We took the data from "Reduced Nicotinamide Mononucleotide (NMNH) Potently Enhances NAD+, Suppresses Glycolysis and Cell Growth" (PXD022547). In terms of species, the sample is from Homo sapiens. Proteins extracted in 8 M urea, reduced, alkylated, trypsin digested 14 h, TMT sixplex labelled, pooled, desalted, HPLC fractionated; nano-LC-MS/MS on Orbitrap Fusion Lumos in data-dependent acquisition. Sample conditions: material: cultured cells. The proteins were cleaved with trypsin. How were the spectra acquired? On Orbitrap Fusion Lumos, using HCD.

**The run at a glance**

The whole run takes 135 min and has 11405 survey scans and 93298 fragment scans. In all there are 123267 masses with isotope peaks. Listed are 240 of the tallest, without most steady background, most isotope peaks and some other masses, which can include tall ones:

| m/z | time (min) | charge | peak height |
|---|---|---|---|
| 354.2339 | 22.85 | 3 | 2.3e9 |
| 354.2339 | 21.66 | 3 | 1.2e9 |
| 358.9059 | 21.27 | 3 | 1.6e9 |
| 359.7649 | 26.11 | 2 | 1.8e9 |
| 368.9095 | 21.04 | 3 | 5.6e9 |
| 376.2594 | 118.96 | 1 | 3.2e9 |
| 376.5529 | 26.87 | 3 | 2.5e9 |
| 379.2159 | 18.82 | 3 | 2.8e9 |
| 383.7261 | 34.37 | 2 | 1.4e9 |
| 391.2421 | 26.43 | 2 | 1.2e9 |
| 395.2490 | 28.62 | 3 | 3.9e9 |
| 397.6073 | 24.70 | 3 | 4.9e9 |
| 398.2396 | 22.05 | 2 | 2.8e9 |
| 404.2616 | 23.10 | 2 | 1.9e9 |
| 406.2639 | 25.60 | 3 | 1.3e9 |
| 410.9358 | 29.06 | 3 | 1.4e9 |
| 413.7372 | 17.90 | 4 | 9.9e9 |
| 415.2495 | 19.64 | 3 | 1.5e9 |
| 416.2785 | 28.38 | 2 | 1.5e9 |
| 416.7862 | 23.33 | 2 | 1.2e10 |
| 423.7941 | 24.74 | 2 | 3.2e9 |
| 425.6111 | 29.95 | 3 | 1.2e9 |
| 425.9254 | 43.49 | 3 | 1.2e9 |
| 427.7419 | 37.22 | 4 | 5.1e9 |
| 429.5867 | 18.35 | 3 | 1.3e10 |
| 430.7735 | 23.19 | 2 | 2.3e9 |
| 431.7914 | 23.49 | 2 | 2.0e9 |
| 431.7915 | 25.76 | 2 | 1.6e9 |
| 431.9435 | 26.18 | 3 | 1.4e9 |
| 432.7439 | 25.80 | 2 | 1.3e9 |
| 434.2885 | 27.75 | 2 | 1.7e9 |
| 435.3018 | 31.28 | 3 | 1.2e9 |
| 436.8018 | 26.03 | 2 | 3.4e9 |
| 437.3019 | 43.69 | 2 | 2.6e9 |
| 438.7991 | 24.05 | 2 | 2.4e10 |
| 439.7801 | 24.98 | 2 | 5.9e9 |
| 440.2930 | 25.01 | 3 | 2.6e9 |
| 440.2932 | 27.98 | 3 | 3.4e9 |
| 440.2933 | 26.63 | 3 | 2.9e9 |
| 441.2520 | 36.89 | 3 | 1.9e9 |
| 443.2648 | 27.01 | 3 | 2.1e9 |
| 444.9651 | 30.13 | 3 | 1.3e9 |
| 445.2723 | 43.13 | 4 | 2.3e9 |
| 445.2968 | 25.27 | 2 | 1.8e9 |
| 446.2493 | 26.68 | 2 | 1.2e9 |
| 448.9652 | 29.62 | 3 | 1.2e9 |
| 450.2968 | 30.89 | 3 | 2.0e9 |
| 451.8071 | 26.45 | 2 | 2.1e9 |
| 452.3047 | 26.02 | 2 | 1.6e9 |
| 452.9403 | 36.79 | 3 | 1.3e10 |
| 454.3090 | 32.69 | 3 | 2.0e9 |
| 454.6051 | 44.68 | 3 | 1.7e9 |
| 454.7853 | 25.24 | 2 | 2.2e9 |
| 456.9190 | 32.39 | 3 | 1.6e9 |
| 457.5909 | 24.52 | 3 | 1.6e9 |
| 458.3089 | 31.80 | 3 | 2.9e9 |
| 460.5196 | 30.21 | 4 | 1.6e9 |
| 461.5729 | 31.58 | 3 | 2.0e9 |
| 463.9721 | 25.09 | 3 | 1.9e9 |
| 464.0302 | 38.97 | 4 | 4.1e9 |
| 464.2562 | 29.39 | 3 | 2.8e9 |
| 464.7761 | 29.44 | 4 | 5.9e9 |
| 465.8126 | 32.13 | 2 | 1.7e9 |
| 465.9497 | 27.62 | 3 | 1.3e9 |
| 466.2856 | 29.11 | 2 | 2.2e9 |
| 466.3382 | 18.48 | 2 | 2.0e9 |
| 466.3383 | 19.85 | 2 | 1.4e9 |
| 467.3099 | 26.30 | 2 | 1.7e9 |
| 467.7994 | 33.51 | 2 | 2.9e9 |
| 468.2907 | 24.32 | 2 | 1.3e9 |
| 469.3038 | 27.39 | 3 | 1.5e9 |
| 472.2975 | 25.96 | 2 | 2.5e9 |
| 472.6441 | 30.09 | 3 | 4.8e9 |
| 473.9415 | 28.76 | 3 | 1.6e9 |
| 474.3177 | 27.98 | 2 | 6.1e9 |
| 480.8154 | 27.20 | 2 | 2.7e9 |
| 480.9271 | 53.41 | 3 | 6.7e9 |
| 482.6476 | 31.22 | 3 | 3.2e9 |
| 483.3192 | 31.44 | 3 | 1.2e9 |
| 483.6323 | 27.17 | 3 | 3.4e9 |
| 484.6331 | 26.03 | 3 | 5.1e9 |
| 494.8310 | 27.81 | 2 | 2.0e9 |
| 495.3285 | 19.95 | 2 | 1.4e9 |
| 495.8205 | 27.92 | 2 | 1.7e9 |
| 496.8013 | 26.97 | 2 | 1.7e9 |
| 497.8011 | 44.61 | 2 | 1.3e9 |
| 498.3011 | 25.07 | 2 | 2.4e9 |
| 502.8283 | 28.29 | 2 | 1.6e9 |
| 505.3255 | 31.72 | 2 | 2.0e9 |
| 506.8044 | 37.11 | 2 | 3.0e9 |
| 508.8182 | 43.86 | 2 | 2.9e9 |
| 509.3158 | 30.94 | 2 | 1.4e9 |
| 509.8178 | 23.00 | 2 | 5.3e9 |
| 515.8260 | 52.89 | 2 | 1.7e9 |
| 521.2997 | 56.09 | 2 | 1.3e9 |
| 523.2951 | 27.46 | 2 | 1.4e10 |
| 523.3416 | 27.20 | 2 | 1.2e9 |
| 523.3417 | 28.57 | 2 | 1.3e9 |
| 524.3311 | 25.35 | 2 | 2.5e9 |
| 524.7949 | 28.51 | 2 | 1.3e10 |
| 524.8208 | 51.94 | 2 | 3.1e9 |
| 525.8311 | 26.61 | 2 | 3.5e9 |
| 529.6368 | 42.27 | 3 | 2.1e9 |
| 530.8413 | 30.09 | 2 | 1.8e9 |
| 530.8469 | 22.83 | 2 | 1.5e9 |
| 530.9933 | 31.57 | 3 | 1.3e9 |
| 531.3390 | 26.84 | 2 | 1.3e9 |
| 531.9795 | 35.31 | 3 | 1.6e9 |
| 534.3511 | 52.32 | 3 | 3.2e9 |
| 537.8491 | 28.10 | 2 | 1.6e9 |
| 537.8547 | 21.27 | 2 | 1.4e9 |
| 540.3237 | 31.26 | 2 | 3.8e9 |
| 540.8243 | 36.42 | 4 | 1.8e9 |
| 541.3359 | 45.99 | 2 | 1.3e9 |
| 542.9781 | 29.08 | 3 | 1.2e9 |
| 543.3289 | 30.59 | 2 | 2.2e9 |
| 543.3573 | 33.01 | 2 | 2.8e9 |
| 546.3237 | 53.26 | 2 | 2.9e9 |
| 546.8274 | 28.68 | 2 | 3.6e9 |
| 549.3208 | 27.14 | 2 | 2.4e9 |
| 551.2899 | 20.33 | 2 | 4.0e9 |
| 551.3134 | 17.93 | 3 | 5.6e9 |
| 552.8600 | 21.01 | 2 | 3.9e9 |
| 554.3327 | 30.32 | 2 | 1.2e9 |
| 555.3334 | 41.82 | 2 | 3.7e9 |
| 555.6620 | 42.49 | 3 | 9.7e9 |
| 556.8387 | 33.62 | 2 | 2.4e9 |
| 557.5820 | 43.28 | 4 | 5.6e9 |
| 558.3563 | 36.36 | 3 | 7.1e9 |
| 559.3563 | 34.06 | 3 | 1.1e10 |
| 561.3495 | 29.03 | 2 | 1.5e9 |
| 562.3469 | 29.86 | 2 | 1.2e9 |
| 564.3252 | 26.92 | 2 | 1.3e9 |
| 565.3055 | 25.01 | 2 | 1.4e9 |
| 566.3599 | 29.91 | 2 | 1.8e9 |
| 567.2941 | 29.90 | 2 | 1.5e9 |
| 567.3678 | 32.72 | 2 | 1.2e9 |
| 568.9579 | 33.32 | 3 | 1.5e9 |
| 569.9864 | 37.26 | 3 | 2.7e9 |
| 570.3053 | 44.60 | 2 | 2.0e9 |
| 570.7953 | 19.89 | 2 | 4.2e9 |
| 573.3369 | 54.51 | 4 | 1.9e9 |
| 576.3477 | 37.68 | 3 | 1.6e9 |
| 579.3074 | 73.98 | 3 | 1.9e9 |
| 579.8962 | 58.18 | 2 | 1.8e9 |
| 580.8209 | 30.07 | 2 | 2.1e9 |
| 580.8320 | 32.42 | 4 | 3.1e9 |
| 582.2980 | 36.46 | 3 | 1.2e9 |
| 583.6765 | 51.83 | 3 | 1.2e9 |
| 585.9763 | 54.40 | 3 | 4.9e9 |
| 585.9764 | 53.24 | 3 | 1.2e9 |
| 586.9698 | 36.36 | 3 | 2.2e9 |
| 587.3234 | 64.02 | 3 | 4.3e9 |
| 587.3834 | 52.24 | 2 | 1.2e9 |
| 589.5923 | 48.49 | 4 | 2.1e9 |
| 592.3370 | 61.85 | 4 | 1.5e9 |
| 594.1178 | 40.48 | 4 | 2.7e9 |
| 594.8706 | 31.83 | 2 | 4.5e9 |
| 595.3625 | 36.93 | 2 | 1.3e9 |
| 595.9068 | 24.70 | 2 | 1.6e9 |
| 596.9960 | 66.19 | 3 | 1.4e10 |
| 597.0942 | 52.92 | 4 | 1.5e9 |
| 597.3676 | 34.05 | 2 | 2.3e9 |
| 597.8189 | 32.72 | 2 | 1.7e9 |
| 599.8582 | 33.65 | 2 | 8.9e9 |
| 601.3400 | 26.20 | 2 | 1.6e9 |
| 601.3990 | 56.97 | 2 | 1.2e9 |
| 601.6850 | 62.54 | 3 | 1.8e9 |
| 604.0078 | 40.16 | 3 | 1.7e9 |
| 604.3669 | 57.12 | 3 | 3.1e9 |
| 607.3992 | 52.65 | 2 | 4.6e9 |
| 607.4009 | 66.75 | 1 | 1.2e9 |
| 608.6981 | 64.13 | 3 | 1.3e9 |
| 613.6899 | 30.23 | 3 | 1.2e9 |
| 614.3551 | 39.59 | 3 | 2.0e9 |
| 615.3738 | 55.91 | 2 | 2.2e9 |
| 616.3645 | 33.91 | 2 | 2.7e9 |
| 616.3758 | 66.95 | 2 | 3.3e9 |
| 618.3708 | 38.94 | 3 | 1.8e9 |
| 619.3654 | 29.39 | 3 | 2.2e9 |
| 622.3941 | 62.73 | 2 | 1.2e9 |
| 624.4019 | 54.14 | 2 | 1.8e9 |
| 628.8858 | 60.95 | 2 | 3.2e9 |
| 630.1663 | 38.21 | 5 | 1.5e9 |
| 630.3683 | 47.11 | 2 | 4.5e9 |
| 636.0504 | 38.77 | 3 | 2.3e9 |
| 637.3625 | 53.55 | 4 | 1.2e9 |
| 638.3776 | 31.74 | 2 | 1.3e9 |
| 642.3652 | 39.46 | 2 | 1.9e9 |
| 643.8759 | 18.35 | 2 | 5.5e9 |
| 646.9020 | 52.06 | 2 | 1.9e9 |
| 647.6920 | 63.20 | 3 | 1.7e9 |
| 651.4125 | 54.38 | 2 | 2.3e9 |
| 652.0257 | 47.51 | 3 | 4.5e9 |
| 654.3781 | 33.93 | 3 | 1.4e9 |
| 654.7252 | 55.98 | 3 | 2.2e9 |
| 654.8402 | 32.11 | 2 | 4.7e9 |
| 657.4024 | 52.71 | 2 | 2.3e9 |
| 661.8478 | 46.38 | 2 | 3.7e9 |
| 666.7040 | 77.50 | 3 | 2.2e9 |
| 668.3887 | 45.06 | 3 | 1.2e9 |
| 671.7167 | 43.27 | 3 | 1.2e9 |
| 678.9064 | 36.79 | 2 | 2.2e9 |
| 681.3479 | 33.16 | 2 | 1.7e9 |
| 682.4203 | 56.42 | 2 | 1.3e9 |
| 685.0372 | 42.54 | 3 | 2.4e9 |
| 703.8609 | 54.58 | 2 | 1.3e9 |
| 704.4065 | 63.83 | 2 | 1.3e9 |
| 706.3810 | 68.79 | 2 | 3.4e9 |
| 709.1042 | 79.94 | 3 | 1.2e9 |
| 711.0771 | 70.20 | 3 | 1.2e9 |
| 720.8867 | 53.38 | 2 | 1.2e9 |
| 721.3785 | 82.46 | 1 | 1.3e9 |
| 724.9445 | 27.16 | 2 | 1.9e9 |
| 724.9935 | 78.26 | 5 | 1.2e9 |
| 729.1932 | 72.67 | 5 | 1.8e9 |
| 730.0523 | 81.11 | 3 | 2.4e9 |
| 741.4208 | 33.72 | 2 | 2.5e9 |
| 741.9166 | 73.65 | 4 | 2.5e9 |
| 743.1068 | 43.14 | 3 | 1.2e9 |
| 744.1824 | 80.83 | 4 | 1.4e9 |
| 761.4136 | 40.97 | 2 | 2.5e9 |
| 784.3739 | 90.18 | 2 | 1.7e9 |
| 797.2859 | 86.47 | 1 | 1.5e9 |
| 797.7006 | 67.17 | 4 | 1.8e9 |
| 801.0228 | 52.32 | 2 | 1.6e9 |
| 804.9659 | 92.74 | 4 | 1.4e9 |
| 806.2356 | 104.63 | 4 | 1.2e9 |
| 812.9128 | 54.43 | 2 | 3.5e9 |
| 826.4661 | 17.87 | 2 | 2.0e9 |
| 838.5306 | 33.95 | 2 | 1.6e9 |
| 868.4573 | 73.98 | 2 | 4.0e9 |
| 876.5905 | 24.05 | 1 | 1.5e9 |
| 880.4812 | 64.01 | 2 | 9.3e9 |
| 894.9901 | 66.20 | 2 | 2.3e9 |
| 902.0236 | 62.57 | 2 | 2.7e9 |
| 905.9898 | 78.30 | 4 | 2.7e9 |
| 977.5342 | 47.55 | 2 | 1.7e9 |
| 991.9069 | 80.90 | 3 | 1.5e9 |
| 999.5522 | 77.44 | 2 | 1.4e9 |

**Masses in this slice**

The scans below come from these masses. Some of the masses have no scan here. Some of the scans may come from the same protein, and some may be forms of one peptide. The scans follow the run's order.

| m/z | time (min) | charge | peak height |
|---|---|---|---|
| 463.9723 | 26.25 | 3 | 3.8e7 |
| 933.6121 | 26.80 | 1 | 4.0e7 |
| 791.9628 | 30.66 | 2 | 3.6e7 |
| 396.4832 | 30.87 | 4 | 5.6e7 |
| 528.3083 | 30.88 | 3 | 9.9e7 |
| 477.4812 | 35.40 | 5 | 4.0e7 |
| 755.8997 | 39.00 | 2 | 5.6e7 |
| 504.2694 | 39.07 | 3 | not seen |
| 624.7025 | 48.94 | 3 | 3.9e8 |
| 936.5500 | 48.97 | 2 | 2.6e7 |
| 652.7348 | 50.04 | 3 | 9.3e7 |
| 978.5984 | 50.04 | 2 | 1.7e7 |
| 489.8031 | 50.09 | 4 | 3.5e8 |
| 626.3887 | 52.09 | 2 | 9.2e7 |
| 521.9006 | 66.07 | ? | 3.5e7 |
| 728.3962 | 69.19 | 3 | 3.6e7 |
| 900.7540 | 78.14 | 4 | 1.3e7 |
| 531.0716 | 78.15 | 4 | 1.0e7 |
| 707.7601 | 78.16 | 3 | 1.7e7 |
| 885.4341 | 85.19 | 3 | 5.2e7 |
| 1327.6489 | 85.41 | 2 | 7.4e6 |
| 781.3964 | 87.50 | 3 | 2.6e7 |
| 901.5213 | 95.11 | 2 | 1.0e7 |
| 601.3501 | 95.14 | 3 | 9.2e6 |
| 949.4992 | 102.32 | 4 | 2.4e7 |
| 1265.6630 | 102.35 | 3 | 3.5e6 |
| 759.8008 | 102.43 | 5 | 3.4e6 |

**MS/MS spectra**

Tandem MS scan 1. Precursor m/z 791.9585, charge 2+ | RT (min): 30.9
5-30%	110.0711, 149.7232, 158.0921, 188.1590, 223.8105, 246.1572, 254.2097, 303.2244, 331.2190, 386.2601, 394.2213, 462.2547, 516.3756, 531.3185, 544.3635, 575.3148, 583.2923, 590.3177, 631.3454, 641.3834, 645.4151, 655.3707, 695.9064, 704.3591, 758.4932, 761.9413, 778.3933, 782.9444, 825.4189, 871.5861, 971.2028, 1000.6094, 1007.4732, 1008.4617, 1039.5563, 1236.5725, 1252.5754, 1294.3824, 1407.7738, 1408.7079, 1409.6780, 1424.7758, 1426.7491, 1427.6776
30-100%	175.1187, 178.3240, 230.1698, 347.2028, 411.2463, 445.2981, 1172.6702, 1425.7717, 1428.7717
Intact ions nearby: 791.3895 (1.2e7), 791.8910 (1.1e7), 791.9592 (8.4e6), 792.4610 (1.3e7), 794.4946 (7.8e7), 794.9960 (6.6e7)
Interpretation: SK[TMT6plex]VTLLEGDHVR (0.99)
Marked peaks: {"110.0711": "immonium H", "158.0921": "y1-NH3", "175.1187": "y1", "230.1698": "whole tag", "394.2213": "y3-NH3", "411.2463": "y3", "445.2981": "b2", "516.3756": "a3", "544.3635": "b3", "583.2923": "y5", "645.4151": "b4", "655.3707": "b10++", "695.9064": "b11-H2O++", "758.4932": "b5", "782.9444": "parent-H2O++", "825.4189": "y7", "871.5861": "b6", "1000.6094": "b7", "1039.5563": "y9", "1172.6702": "b9"}

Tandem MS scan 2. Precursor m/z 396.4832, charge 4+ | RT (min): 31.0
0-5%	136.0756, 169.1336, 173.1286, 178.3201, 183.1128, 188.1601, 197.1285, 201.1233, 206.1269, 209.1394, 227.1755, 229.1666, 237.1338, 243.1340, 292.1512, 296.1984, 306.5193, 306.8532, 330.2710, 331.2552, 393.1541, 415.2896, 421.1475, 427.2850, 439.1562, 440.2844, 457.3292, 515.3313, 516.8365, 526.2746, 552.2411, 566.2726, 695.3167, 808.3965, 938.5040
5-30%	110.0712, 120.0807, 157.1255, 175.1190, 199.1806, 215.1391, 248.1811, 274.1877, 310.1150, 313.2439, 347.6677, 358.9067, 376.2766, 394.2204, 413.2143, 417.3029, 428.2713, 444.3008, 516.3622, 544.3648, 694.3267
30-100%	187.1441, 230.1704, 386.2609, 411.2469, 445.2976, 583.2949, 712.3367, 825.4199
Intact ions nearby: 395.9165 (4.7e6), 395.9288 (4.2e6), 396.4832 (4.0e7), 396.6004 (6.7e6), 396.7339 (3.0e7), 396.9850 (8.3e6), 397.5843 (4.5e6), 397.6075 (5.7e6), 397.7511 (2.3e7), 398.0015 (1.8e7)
Same neutral mass as scan 1, in a different charge state and at about the same time. The peaks in common include scan 1's b2, b3, y1, y3, y5 and y7.
Interpretation: SK[TMT6plex]VTLLEGDHVR (0.99)
Marked peaks: {"110.0712": "immonium H", "173.1286": "internal VT-CO", "175.1190": "y1", "183.1128": "internal VT-H2O", "187.1441": "internal TL-CO", "197.1285": "internal TL-H2O", "199.1806": "internal LL-CO", "201.1233": "internal VT", "206.1269": "y3++", "209.1394": "internal HV-CO", "215.1391": "internal TL", "227.1755": "internal LL", "230.1704": "whole tag", "237.1338": "internal HV", "243.1340": "internal LE", "274.1877": "y2", "292.1512": "y5++", "310.1150": "internal GDH", "347.6677": "y6-H2O++", "394.2204": "y3-NH3", "411.2469": "y3", "413.2143": "y7++", "417.3029": "a2", "427.2850": "b2-H2O", "428.2713": "b2-NH3", "439.1562": "internal EGDH", "445.2976": "b2", "526.2746": "y4", "544.3648": "b3", "566.2726": "y5-NH3", "583.2949": "y5", "694.3267": "y6-H2O", "695.3167": "y6-NH3", "712.3367": "y6", "808.3965": "y7-NH3", "825.4199": "y7", "938.5040": "y8"}

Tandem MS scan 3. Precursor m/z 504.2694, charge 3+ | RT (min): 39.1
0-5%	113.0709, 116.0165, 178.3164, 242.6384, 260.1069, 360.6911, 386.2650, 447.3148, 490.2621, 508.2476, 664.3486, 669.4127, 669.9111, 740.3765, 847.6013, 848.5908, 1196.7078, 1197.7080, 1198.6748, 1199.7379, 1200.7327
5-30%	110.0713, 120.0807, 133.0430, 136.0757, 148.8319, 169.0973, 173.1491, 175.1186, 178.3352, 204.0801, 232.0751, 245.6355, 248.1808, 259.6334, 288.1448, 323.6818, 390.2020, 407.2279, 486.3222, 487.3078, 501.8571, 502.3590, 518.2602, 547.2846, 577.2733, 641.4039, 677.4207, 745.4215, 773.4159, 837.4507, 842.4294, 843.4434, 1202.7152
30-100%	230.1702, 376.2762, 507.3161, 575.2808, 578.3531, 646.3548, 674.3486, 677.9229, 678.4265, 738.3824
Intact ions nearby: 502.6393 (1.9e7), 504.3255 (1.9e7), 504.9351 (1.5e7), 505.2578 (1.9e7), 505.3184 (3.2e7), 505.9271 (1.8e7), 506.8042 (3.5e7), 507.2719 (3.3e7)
Interpretation: [TMT6plex]-C[Carbamidomethyl]QGVVC[Carbamidomethyl]AMK[TMT6plex] (0.99)
Marked peaks: {"133.0430": "immonium C(cam)", "204.0801": "internal C[Carbamidomethyl]A-CO", "230.1702": "whole tag", "232.0751": "internal C[Carbamidomethyl]A", "260.1069": "internal VC[Carbamidomethyl]", "376.2762": "y1", "390.2020": "b1", "490.2621": "a2", "507.3161": "y2", "518.2602": "b2", "547.2846": "a3", "575.2808": "b3", "578.3531": "y3", "646.3548": "a4", "674.3486": "b4", "738.3824": "y4", "745.4215": "a5", "773.4159": "b5", "837.4507": "y5"}

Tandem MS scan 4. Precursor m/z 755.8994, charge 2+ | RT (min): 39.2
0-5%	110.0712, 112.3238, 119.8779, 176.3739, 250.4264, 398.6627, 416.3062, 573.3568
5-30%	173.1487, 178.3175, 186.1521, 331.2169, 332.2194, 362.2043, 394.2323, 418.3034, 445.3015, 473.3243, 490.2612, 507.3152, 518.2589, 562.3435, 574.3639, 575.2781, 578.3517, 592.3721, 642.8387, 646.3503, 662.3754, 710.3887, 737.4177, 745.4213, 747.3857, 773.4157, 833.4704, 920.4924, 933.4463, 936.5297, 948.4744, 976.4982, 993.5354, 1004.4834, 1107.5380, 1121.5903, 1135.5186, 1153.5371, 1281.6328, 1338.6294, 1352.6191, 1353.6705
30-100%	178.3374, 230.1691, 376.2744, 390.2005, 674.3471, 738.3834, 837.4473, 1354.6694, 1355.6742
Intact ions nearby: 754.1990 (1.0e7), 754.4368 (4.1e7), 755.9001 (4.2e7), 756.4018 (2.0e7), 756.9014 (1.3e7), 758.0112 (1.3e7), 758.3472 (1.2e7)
The same neutral mass as scan 3, in a different charge state and at about the same time. Recurring here: scan 3's b3, b4, b5, y1, y2, y3, y4 and y5.
Interpretation: [TMT6plex]-C[Carbamidomethyl]QGVVC[Carbamidomethyl]AMK[TMT6plex] (0.99)
Marked peaks: {"230.1691": "whole tag", "362.2043": "a1", "376.2744": "y1", "390.2005": "b1", "490.2612": "a2", "507.3152": "y2", "518.2589": "b2", "575.2781": "b3", "578.3517": "y3", "646.3503": "a4", "674.3471": "b4", "738.3834": "y4", "745.4213": "a5", "747.3857": "parent-NH3++", "773.4157": "b5", "837.4473": "y5", "933.4463": "b6", "993.5354": "y7", "1004.4834": "b7", "1121.5903": "y8", "1135.5186": "b8"}

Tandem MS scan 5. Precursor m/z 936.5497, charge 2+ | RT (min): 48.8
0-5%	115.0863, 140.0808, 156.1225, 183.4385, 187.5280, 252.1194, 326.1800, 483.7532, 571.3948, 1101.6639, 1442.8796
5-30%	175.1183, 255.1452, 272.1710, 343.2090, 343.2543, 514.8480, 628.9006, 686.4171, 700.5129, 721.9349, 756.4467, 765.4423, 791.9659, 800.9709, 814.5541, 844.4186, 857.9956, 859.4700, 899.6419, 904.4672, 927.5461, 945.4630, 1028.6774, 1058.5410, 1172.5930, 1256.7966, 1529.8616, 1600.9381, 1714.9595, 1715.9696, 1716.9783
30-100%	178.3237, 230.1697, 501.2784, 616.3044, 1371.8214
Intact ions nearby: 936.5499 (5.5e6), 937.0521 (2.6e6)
Interpretation: [TMT6plex]-LK[TMT6plex]NITLDDASAPR (0.99)
Marked peaks: {"175.1183": "y1", "230.1697": "whole tag", "255.1452": "y2-NH3", "272.1710": "y2", "326.1800": "y3-NH3", "343.2090": "y3", "343.2543": "b1", "501.2784": "y5", "571.3948": "b6++", "616.3044": "y6", "628.9006": "b7++", "686.4171": "b8++", "700.5129": "b2", "721.9349": "b9++", "756.4467": "b10-H2O++", "765.4423": "b10++", "791.9659": "b11-H2O++", "800.9709": "b11++", "814.5541": "b3", "844.4186": "y8", "927.5461": "parent-H2O++", "945.4630": "y9", "1028.6774": "b5", "1058.5410": "y10", "1172.5930": "y11", "1256.7966": "b7", "1371.8214": "b8", "1442.8796": "b9", "1529.8616": "y12", "1600.9381": "b11"}

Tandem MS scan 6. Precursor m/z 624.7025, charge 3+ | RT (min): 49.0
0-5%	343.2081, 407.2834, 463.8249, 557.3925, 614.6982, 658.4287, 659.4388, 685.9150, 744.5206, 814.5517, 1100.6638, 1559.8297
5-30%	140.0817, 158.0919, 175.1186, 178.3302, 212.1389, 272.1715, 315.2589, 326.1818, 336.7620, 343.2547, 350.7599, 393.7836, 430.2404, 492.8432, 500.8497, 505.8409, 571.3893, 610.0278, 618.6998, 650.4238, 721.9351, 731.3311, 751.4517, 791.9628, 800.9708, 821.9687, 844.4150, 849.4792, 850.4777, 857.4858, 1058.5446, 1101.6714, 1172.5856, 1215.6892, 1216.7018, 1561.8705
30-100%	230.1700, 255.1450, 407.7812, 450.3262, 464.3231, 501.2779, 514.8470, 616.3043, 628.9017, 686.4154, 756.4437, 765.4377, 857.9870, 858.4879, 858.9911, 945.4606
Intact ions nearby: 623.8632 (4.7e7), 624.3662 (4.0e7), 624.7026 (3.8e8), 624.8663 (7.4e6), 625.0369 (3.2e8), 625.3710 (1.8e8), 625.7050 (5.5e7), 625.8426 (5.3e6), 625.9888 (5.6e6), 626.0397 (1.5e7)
The same neutral mass as scan 5, at another charge and at about the same time. The peaks in common include that scan's y2, y3, y5, y6, y8, y9, y10 and y11.
Interpretation: [TMT6plex]-LK[TMT6plex]NITLDDASAPR (0.99)
Marked peaks: {"158.0919": "y1-NH3", "175.1186": "y1", "230.1700": "whole tag", "255.1450": "y2-NH3", "272.1715": "y2", "315.2589": "a1", "326.1818": "y3-NH3", "343.2081": "y3", "343.2547": "b1", "350.7599": "b2++", "407.7812": "b3++", "430.2404": "y4", "464.3231": "b4++", "501.2779": "y5", "505.8409": "b5-H2O++", "514.8470": "b5++", "571.3893": "b6++", "616.3043": "y6", "618.6998": "parent-H2O+++", "628.9017": "b7++", "686.4154": "b8++", "721.9351": "b9++", "731.3311": "y7", "756.4437": "b10-H2O++", "791.9628": "b11-H2O++", "800.9708": "b11++", "814.5517": "b3", "844.4150": "y8", "945.4606": "y9", "1058.5446": "y10", "1172.5856": "y11"}

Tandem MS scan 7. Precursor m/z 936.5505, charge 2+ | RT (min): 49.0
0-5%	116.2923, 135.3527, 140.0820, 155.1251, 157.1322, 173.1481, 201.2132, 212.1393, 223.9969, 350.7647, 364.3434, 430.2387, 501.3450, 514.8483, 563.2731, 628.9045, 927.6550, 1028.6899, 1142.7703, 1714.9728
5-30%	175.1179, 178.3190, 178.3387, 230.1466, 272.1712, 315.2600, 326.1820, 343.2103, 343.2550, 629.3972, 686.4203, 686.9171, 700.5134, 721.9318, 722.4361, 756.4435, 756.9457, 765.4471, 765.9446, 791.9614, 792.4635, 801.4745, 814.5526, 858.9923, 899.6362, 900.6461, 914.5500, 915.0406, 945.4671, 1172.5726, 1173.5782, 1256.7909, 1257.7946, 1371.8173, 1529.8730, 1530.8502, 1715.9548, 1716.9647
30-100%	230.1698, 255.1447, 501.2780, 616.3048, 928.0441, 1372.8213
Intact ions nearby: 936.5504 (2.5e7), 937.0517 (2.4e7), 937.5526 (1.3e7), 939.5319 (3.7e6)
The same neutral mass as scan 6, at another charge and at about the same time. The peaks in common include that scan's y1, y2, y3, y4, y5, y6, y9 and y11.
Interpretation: [TMT6plex]-LK[TMT6plex]NITLDDASAPR (0.99)
Marked peaks: {"175.1179": "y1", "230.1698": "whole tag", "255.1447": "y2-NH3", "272.1712": "y2", "315.2600": "a1", "326.1820": "y3-NH3", "343.2103": "y3", "343.2550": "b1", "430.2387": "y4", "501.2780": "y5", "616.3048": "y6", "628.9045": "b7++", "686.4203": "b8++", "686.9171": "b8++ iso1", "700.5134": "b2", "721.9318": "b9++", "722.4361": "b9++ iso1", "756.4435": "b10-H2O++", "756.9457": "b10-NH3++", "765.4471": "b10++", "765.9446": "b10++ iso1", "791.9614": "b11-H2O++", "792.4635": "b11-NH3++", "814.5526": "b3", "927.6550": "b4", "928.0441": "parent-NH3++", "945.4671": "y9", "1028.6899": "b5", "1172.5726": "y11", "1173.5782": "y11 iso1", "1256.7909": "b7", "1257.7946": "b7 iso1", "1371.8173": "b8", "1529.8730": "b10"}

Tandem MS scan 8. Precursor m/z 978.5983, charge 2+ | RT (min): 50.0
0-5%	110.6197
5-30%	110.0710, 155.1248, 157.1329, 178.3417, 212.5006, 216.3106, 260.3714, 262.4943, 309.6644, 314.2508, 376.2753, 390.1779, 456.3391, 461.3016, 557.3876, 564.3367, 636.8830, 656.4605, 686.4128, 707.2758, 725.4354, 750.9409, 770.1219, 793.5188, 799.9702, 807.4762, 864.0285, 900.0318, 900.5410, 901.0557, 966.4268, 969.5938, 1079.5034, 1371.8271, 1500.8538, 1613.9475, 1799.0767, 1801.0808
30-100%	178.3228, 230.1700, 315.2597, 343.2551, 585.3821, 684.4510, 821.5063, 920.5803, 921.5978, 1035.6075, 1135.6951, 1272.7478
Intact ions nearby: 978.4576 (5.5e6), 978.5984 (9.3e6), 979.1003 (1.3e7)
Interpretation: [TMT6plex]-ILEVHVDK[TMT6plex]GMK[TMT6plex] (0.99)
Marked peaks: {"110.0710": "immonium H", "230.1700": "whole tag", "315.2597": "a1", "343.2551": "b1", "376.2753": "y1", "456.3391": "b2", "557.3876": "a3", "564.3367": "y3", "585.3821": "b3", "636.8830": "y7++", "656.4605": "a4", "684.4510": "b4", "686.4128": "y8++", "750.9409": "y9++", "793.5188": "a5", "807.4762": "y10++", "821.5063": "b5", "920.5803": "b6", "921.5978": "y4", "969.5938": "parent-H2O++", "1035.6075": "b7", "1135.6951": "y6", "1272.7478": "y7", "1371.8271": "y8", "1500.8538": "y9", "1613.9475": "y10"}

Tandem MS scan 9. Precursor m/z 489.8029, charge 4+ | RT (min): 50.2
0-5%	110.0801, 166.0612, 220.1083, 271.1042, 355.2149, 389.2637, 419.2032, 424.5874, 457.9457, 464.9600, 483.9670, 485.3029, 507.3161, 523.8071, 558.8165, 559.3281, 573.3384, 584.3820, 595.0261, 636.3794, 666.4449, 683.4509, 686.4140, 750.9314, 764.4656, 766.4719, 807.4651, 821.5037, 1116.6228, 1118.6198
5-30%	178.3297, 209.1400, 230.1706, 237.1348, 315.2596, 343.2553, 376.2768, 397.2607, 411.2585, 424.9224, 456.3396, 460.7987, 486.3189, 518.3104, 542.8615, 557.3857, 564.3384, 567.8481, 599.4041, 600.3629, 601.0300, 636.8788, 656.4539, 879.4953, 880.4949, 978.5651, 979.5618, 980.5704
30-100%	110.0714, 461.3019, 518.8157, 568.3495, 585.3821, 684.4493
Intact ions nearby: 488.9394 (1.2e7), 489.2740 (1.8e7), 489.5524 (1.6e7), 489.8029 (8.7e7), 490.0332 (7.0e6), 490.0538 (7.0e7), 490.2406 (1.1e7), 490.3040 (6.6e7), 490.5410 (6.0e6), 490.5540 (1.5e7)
The same neutral mass as scan 8, in a different charge state and at about the same time. Recurring here: scan 8's b3, b4, b5, y1, y3, y7++, y8++ and y9++.
Interpretation: [TMT6plex]-ILEVHVDK[TMT6plex]GMK[TMT6plex] (0.99)
Marked peaks: {"110.0714": "immonium H", "209.1400": "internal VH-CO", "230.1706": "whole tag", "237.1348": "internal VH", "315.2596": "a1", "343.2553": "b1", "376.2768": "y1", "411.2585": "b5++", "424.9224": "y7+++", "456.3396": "b2", "457.9457": "y8+++", "461.3019": "y4++", "464.9600": "b8+++", "483.9670": "b9+++", "485.3029": "parent-H2O++++", "507.3161": "y2", "518.3104": "b7++", "518.8157": "y5++", "557.3857": "a3", "564.3384": "y3", "568.3495": "y6++", "585.3821": "b3", "636.8788": "y7++", "656.4539": "a4", "666.4449": "b4-H2O", "684.4493": "b4", "686.4140": "y8++", "750.9314": "y9++", "821.5037": "b5"}

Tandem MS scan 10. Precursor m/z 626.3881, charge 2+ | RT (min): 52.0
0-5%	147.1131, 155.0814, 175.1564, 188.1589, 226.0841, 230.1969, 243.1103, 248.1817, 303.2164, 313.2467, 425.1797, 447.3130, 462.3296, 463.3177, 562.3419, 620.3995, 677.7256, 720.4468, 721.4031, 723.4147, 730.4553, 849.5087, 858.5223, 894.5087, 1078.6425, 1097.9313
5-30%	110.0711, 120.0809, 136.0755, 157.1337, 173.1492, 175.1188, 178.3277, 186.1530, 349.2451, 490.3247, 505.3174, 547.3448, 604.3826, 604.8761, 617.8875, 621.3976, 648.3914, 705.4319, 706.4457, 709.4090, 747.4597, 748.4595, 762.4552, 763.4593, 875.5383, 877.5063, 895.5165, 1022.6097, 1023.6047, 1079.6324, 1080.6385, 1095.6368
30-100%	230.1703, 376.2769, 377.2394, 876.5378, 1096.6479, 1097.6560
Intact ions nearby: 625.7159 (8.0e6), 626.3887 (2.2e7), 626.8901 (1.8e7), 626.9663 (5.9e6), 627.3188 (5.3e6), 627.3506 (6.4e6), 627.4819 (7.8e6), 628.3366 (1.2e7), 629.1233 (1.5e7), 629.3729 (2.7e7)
Interpretation: [TMT6plex]-FLGTVEK[TMT6plex] (0.99)
Marked peaks: {"120.0809": "immonium F", "230.1703": "whole tag", "349.2451": "a1", "376.2769": "y1", "377.2394": "b1", "462.3296": "a2", "490.3247": "b2", "505.3174": "y2", "547.3448": "b3", "604.3826": "y3", "620.3995": "a4", "648.3914": "b4", "705.4319": "y4", "747.4597": "b5", "762.4552": "y5", "858.5223": "y6-NH3", "875.5383": "y6"}

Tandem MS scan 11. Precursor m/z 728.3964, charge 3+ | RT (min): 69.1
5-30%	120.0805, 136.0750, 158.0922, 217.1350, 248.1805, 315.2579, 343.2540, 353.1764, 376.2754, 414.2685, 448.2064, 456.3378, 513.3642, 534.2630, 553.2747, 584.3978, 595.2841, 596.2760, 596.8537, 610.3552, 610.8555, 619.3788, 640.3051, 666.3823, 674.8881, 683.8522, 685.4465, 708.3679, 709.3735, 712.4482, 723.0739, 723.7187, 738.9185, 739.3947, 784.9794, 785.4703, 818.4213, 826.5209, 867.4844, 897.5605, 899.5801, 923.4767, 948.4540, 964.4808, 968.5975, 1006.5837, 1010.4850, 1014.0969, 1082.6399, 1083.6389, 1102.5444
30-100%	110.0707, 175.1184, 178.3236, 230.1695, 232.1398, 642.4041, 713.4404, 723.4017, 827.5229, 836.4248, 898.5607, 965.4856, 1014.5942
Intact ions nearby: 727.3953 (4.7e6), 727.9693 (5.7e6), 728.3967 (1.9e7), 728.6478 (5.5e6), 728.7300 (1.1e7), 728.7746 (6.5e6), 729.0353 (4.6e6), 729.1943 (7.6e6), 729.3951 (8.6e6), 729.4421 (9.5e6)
Interpretation: [TMT6plex]-LGLEALAANHQQLFTDGR (0.99)
Marked peaks: {"110.0707": "immonium H", "120.0805": "immonium F", "158.0922": "y1-NH3", "175.1184": "y1", "230.1695": "whole tag", "232.1398": "y2", "315.2579": "a1", "343.2540": "b1", "513.3642": "b3", "595.2841": "y5", "610.3552": "b10++", "610.8555": "b10++ iso1", "642.4041": "b4", "685.4465": "a5", "708.3679": "y6", "713.4404": "b5", "818.4213": "y7-H2O", "826.5209": "b6", "836.4248": "y7", "897.5605": "b7", "964.4808": "y8", "968.5975": "b8", "1082.6399": "b9", "1083.6389": "b9 iso1"}

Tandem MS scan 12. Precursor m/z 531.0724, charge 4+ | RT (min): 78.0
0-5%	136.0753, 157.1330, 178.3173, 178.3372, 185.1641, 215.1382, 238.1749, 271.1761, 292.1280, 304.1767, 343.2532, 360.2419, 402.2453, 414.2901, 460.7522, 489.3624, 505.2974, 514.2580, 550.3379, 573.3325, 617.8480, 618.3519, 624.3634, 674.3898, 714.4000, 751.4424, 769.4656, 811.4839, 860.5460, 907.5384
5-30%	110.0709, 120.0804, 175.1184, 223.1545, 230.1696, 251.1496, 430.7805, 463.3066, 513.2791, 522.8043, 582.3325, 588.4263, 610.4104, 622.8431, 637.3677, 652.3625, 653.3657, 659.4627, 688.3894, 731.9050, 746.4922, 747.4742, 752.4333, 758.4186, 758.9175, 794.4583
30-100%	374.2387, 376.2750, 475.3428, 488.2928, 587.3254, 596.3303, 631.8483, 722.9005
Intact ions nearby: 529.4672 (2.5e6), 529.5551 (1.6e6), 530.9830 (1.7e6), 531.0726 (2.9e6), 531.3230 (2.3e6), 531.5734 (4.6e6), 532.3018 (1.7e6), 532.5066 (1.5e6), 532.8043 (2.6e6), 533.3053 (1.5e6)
Interpretation: [TMT6plex]-IAPVHIDSEAISALVK[TMT6plex] (0.99)
Marked peaks: {"110.0709": "immonium H", "223.1545": "internal HI-CO", "230.1696": "whole tag", "238.1749": "y2++", "251.1496": "internal HI", "343.2532": "b1", "374.2387": "b5++", "376.2750": "y1", "414.2901": "b2", "430.7805": "b6++", "475.3428": "y2", "488.2928": "b7++", "522.8043": "b8-H2O++", "587.3254": "b9-H2O++", "588.4263": "y3", "596.3303": "b9++", "610.4104": "b4", "622.8431": "b10-H2O++", "631.8483": "b10++", "659.4627": "y4", "688.3894": "b11++", "722.9005": "b12-H2O++", "731.9050": "b12++", "746.4922": "y5", "747.4742": "b5", "758.4186": "b13-H2O++", "758.9175": "b13-H2O++ iso1", "860.5460": "b6"}

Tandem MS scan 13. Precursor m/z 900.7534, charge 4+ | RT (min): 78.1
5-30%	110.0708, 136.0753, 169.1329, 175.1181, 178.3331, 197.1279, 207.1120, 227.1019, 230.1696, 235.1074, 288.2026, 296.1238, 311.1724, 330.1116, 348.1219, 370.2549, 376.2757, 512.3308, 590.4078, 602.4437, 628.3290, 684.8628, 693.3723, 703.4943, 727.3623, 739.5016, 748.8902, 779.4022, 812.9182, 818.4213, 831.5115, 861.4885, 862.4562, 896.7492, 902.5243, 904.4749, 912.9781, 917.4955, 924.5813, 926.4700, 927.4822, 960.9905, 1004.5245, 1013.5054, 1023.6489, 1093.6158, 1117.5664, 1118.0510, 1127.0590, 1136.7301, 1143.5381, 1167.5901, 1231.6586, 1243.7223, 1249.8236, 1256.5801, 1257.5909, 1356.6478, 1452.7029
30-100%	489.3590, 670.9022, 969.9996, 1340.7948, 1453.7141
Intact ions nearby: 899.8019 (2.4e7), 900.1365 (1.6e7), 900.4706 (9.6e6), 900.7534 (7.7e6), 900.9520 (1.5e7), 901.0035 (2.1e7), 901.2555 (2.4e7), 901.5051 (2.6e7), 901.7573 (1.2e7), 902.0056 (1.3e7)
Interpretation: [TMT6plex]-MITEGGVSINHQQVTNPESVLIVGQHILK[TMT6plex] (0.99)
Marked peaks: {"110.0708": "immonium H", "227.1019": "internal PE", "230.1696": "whole tag", "370.2549": "y4++", "376.2757": "y1", "489.3590": "y2", "512.3308": "y7++", "602.4437": "y3", "684.8628": "b11++", "739.5016": "y4", "748.8902": "b12++", "812.9182": "b13++", "818.4213": "b6", "831.5115": "y13++", "862.4562": "b14++", "912.9781": "b15++", "917.4955": "b7", "924.5813": "y6", "960.9905": "b16-H2O++", "969.9996": "b16++", "1004.5245": "b8", "1023.6489": "y7", "1117.5664": "b19-H2O++", "1118.0510": "b19-NH3++", "1136.7301": "y8", "1167.5901": "b20-NH3++", "1231.6586": "b10", "1249.8236": "y9"}

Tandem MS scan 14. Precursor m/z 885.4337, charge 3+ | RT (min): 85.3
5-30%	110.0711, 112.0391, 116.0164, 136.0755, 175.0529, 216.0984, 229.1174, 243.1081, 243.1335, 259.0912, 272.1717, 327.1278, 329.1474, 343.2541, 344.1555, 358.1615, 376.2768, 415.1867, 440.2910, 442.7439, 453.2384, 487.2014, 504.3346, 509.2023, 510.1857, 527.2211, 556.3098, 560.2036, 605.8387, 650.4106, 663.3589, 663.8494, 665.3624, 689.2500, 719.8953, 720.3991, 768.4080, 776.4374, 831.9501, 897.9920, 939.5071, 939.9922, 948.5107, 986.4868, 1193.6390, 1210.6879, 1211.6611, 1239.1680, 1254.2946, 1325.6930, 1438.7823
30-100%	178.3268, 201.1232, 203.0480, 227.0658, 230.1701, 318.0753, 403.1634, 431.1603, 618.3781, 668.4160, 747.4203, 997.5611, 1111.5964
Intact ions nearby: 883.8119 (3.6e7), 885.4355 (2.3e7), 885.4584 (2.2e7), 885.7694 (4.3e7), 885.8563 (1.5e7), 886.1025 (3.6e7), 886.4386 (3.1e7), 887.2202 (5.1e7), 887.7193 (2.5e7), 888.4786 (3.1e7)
Interpretation: [Acetyl]-C[Carbamidomethyl]DIEEATNQLLDVNLHENQK[TMT6plex] (0.99)
Marked peaks: {"110.0711": "immonium H", "175.0529": "a1", "201.1232": "internal DI-CO", "203.0480": "b1", "216.0984": "internal TN", "229.1174": "internal DI", "230.1701": "whole tag", "243.1081": "internal NQ", "243.1335": "internal IE", "259.0912": "internal EE", "318.0753": "b2", "329.1474": "internal DVN", "344.1555": "internal TNQ", "358.1615": "internal DIE", "376.2768": "y1", "403.1634": "a3", "431.1603": "b3", "442.7439": "y5++", "487.2014": "internal DIEE", "504.3346": "y2", "556.3098": "y7++", "560.2036": "b4", "605.8387": "y8++", "618.3781": "y3", "663.3589": "y9++", "689.2500": "b5", "719.8953": "y10++", "720.3991": "y10++ iso1", "747.4203": "y4", "776.4374": "y11++", "831.9501": "y12-NH3++", "939.5071": "y14-NH3++", "997.5611": "y6", "1111.5964": "y7", "1193.6390": "y8-NH3", "1210.6879": "y8", "1325.6930": "y9", "1438.7823": "y10"}

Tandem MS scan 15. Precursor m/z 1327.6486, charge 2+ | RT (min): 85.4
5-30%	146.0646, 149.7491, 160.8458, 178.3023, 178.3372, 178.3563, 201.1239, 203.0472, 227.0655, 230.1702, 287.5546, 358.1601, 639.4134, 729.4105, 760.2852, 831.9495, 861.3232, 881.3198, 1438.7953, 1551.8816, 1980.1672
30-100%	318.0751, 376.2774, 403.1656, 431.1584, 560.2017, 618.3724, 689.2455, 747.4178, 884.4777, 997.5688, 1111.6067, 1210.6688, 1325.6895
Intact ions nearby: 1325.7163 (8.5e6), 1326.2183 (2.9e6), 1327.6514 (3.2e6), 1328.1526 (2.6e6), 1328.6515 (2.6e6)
Same neutral mass as scan 14, in a different charge state and at about the same time. The peaks in common include that scan's y1, y3, y4, y6, y7, y8, y9 and y10.
Interpretation: [Acetyl]-C[Carbamidomethyl]DIEEATNQLLDVNLHENQK[TMT6plex] (0.99)
Marked peaks: {"203.0472": "b1", "230.1702": "whole tag", "318.0751": "b2", "358.1601": "internal DIE", "376.2774": "y1", "403.1656": "a3", "431.1584": "b3", "560.2017": "b4", "618.3724": "y3", "689.2455": "b5", "729.4105": "y4-H2O", "747.4178": "y4", "760.2852": "b6", "831.9495": "y12-NH3++", "861.3232": "b7", "884.4777": "y5", "997.5688": "y6", "1111.6067": "y7", "1210.6688": "y8", "1325.6895": "y9", "1438.7953": "y10", "1551.8816": "y11"}

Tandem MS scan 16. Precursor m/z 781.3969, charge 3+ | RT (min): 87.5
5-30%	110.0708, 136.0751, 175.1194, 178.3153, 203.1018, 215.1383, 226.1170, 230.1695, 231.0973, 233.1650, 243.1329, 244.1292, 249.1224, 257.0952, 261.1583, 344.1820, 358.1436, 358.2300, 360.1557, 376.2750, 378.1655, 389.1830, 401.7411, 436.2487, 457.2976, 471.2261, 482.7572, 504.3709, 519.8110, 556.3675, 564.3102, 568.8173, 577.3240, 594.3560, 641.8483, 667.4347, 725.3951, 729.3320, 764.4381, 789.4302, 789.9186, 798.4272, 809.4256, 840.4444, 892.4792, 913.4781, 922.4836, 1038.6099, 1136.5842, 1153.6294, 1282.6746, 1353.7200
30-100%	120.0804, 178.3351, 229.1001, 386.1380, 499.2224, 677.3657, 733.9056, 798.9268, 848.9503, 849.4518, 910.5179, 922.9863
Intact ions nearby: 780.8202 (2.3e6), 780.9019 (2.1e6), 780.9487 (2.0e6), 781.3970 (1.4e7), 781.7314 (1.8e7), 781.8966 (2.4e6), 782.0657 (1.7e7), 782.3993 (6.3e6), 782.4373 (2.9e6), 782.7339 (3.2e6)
Interpretation: not identified

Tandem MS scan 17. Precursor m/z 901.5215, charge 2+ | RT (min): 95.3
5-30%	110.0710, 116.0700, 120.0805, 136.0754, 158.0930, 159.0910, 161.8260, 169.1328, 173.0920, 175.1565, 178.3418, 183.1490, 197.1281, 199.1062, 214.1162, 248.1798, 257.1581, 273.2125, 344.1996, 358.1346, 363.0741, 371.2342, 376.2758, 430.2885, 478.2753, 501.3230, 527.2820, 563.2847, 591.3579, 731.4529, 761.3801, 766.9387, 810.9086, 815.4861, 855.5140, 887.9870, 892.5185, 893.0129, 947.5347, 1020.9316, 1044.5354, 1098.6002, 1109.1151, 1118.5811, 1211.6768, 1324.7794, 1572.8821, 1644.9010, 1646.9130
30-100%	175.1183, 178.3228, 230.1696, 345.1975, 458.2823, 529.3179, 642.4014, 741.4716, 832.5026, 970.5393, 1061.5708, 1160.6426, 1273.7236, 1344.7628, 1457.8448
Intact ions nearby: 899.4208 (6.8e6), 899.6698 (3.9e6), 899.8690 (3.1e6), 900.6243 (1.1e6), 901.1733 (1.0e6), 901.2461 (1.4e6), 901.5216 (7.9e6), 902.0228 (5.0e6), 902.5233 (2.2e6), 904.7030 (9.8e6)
Interpretation: [TMT6plex]-DLALVNDQLLGFVR (0.99)
Marked peaks: {"120.0805": "immonium F", "158.0930": "y1-NH3", "175.1183": "y1", "214.1162": "internal VN", "230.1696": "whole tag", "257.1581": "y2-NH3", "345.1975": "b1", "358.1346": "internal NDQ", "430.2885": "a2", "458.2823": "b2", "478.2753": "y4", "501.3230": "a3", "529.3179": "b3", "591.3579": "y5", "642.4014": "b4", "741.4716": "b5", "815.4861": "y7-NH3", "832.5026": "y7", "855.5140": "b6", "892.5185": "parent-H2O++", "893.0129": "parent-NH3++", "947.5347": "y8", "970.5393": "b7", "1044.5354": "y9-NH3", "1061.5708": "y9", "1098.6002": "b8", "1160.6426": "y10", "1211.6768": "b9", "1273.7236": "y11", "1324.7794": "b10", "1344.7628": "y12", "1457.8448": "y13"}

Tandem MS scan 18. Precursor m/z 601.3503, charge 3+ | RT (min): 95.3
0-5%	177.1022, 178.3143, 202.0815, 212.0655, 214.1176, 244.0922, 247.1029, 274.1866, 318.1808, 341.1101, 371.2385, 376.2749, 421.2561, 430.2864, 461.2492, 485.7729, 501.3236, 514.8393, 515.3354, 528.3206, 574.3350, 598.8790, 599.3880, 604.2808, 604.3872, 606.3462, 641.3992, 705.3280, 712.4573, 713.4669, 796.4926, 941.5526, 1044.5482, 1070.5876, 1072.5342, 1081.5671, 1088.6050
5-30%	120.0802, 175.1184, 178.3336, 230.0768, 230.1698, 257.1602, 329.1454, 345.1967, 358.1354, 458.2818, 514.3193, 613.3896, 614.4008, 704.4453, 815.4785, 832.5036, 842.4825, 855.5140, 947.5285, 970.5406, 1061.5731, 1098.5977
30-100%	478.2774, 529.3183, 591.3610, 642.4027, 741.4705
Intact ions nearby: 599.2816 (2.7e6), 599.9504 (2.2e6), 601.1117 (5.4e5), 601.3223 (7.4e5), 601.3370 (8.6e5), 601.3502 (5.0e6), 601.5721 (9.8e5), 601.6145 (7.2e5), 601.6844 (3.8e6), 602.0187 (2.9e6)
Same neutral mass as scan 17, in a different charge state and at about the same time. The peaks in common include that scan's b7, b8, y1, y4, y5, y7, y8 and y9.
Interpretation: [TMT6plex]-DLALVNDQLLGFVR (0.99)
Marked peaks: {"120.0802": "immonium F", "175.1184": "y1", "202.0815": "internal ND-CO", "214.1176": "internal VN", "230.0768": "internal ND", "230.1698": "whole tag", "244.0922": "internal DQ", "257.1602": "y2-NH3", "274.1866": "y2", "318.1808": "internal LGF", "329.1454": "internal VND", "345.1967": "b1", "358.1354": "internal NDQ", "421.2561": "y3", "430.2864": "a2", "458.2818": "b2", "461.2492": "y4-NH3", "478.2774": "y4", "501.3236": "a3", "529.3183": "b3", "574.3350": "y5-NH3", "591.3610": "y5", "642.4027": "b4", "704.4453": "y6", "741.4705": "b5", "815.4785": "y7-NH3", "832.5036": "y7", "855.5140": "b6", "947.5285": "y8", "970.5406": "b7", "1044.5482": "y9-NH3", "1061.5731": "y9", "1081.5671": "b8-NH3", "1098.5977": "b8"}

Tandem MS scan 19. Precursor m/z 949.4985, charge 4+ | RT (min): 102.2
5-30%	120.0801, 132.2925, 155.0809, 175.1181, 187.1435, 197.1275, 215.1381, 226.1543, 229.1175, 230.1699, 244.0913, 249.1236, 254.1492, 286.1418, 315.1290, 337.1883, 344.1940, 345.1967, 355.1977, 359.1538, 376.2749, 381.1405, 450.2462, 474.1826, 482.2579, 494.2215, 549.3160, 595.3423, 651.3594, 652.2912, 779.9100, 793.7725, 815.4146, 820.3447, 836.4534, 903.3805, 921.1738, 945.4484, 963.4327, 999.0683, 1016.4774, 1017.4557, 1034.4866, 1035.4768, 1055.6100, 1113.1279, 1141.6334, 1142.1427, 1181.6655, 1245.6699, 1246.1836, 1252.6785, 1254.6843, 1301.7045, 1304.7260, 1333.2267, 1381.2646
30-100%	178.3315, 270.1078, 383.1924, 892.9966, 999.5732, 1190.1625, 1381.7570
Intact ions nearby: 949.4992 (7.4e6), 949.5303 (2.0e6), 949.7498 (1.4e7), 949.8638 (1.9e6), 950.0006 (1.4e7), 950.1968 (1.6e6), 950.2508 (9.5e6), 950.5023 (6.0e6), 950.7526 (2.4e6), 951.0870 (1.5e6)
Interpretation: ITFTGEADQAPGVEPGDIVLLLQEK[TMT6plex]EHEVFQR (0.99)
Marked peaks: {"120.0801": "immonium F", "155.0809": "internal PG", "175.1181": "y1", "187.1435": "a2", "197.1275": "b2-H2O", "215.1381": "b2", "229.1175": "internal VE", "230.1699": "whole tag", "244.0913": "internal DQ", "249.1236": "internal TF", "254.1492": "internal PGV", "270.1078": "internal PGD", "286.1418": "internal GVE", "315.1290": "internal ADQ", "344.1940": "b3-H2O", "359.1538": "internal TGEA", "383.1924": "internal PGVE", "450.2462": "y3", "482.2579": "internal PGDIV", "549.3160": "y4", "595.3423": "internal PGDIVL", "651.3594": "y8++", "779.9100": "y10++", "793.7725": "y18+++", "815.4146": "y6", "836.4534": "y11++", "892.9966": "y12++", "921.1738": "y22+++", "963.4327": "b9", "999.0683": "y14++", "999.5732": "y14++ iso1", "1016.4774": "b10-H2O", "1017.4557": "b10-NH3", "1034.4866": "b10", "1055.6100": "y15++", "1113.1279": "y16++", "1141.6334": "y17++", "1142.1427": "y17++ iso1", "1181.6655": "y18-NH3++", "1190.1625": "y18++", "1245.6699": "y19-H2O++", "1246.1836": "y19-NH3++", "1254.6843": "y19++", "1301.7045": "y8", "1381.2646": "y22++", "1381.7570": "y22++ iso1"}

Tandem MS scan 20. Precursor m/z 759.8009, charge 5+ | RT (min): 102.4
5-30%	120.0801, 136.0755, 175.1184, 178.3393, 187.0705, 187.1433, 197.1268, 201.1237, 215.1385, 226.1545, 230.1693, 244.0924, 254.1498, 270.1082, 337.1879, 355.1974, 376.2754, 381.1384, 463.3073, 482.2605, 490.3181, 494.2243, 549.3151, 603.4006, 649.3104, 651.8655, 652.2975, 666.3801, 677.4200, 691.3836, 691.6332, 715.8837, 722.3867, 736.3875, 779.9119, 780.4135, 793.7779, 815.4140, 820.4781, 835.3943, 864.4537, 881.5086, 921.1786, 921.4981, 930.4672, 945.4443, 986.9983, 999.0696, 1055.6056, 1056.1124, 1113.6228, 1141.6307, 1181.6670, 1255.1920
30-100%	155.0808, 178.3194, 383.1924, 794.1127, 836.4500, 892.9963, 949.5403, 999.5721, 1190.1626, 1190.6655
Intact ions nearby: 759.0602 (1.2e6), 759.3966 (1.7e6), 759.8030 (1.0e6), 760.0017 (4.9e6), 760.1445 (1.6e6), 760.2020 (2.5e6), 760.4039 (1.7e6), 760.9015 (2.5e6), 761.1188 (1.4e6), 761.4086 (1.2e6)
The same neutral mass as scan 19, at another charge and at about the same time. Shared peaks include that scan's y11++, y12++, y14++, y15++, y17++, y18++, y18+++ and y22+++.
Interpretation: ITFTGEADQAPGVEPGDIVLLLQEK[TMT6plex]EHEVFQR (0.99)
Marked peaks: {"120.0801": "immonium F", "175.1184": "y1", "187.1433": "a2", "197.1268": "b2-H2O", "215.1385": "b2", "230.1693": "whole tag", "254.1498": "internal PGV", "270.1082": "internal PGD", "383.1924": "internal PGVE", "482.2605": "internal PGDIV", "549.3151": "y4", "649.3104": "b6", "666.3801": "y14+++", "715.8837": "y9++", "779.9119": "y10++", "780.4135": "y10++ iso1", "793.7779": "y18+++", "794.1127": "y18+++ iso1", "815.4140": "y6", "835.3943": "b8", "836.4500": "y11++", "892.9963": "y12++", "921.1786": "y22+++", "945.4443": "b9-H2O", "949.5403": "y13++", "999.0696": "y14++", "999.5721": "y14++ iso1", "1055.6056": "y15++", "1056.1124": "y15++ iso1", "1141.6307": "y17++", "1181.6670": "y18-NH3++", "1190.1626": "y18++", "1190.6655": "y18++ iso1"}

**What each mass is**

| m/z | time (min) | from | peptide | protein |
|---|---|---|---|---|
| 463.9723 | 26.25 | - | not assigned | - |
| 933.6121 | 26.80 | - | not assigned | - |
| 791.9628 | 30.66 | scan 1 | SK[TMT6plex]VTLLEGDHVR | CSDE1 |
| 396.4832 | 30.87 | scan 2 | SK[TMT6plex]VTLLEGDHVR | CSDE1 |
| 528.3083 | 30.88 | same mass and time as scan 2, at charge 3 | SK[TMT6plex]VTLLEGDHVR | CSDE1 |
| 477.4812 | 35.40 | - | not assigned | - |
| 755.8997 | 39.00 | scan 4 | [TMT6plex]-C[Carbamidomethyl]QGVVC[Carbamidomethyl]AMK[TMT6plex] | CSDE1 |
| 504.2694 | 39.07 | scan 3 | [TMT6plex]-C[Carbamidomethyl]QGVVC[Carbamidomethyl]AMK[TMT6plex] | CSDE1 |
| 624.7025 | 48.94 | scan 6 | [TMT6plex]-LK[TMT6plex]NITLDDASAPR | CSDE1 |
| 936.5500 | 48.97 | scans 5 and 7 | [TMT6plex]-LK[TMT6plex]NITLDDASAPR | CSDE1 |
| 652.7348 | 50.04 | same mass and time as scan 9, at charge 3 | [TMT6plex]-ILEVHVDK[TMT6plex]GMK[TMT6plex] | DNAJA2 |
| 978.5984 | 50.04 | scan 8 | [TMT6plex]-ILEVHVDK[TMT6plex]GMK[TMT6plex] | DNAJA2 |
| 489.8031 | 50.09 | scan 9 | [TMT6plex]-ILEVHVDK[TMT6plex]GMK[TMT6plex] | DNAJA2 |
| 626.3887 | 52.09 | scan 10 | [TMT6plex]-FLGTVEK[TMT6plex] | CSDE1 |
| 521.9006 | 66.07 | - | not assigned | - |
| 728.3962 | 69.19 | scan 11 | [TMT6plex]-LGLEALAANHQQLFTDGR | YARS2 |
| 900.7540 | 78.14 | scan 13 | [TMT6plex]-MITEGGVSINHQQVTNPESVLIVGQHILK[TMT6plex] | YARS2 |
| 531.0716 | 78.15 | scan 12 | [TMT6plex]-IAPVHIDSEAISALVK[TMT6plex] | PDS5A |
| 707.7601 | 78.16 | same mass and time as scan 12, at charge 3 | [TMT6plex]-IAPVHIDSEAISALVK[TMT6plex] | PDS5A |
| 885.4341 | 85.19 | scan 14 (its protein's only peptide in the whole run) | [Acetyl]-C[Carbamidomethyl]DIEEATNQLLDVNLHENQK[TMT6plex] | THUMPD3 (rests on one peptide) |
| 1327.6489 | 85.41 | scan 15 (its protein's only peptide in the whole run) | [Acetyl]-C[Carbamidomethyl]DIEEATNQLLDVNLHENQK[TMT6plex] | THUMPD3 (rests on one peptide) |
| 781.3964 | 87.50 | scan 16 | not assigned | - |
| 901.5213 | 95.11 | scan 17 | [TMT6plex]-DLALVNDQLLGFVR | PDS5A |
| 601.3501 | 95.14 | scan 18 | [TMT6plex]-DLALVNDQLLGFVR | PDS5A |
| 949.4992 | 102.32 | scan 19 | ITFTGEADQAPGVEPGDIVLLLQEK[TMT6plex]EHEVFQR | DNAJA2 |
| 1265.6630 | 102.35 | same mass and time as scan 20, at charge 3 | ITFTGEADQAPGVEPGDIVLLLQEK[TMT6plex]EHEVFQR | DNAJA2 |
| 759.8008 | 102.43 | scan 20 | ITFTGEADQAPGVEPGDIVLLLQEK[TMT6plex]EHEVFQR | DNAJA2 |

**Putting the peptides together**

- Scans 1, 2, 3, 4, 5, 6, 7 and 10: 4 peptides of Cold shock domain-containing protein E1 (CSDE1, O75534). These scans cover residues 186-194, 306-317, 428-434 and 757-769 of its 798 residues.
- Scans 8, 9, 19 and 20: 2 peptides of DnaJ homolog subfamily A member 2 (DNAJA2, O60884). These scans cover residues 216-226 and 231-262 of its 412 residues.
- Scans 11 and 13: 2 peptides of Tyrosine--tRNA ligase, mitochondrial (YARS2, Q9Y2Z4). These scans cover residues 146-163 and 428-456 of its 477 residues.
- Scans 12, 17 and 18: 2 peptides of Sister chromatid cohesion protein PDS5 homolog A (PDS5A, Q29RF7). These scans cover residues 391-404 and 618-633 of its 1337 residues.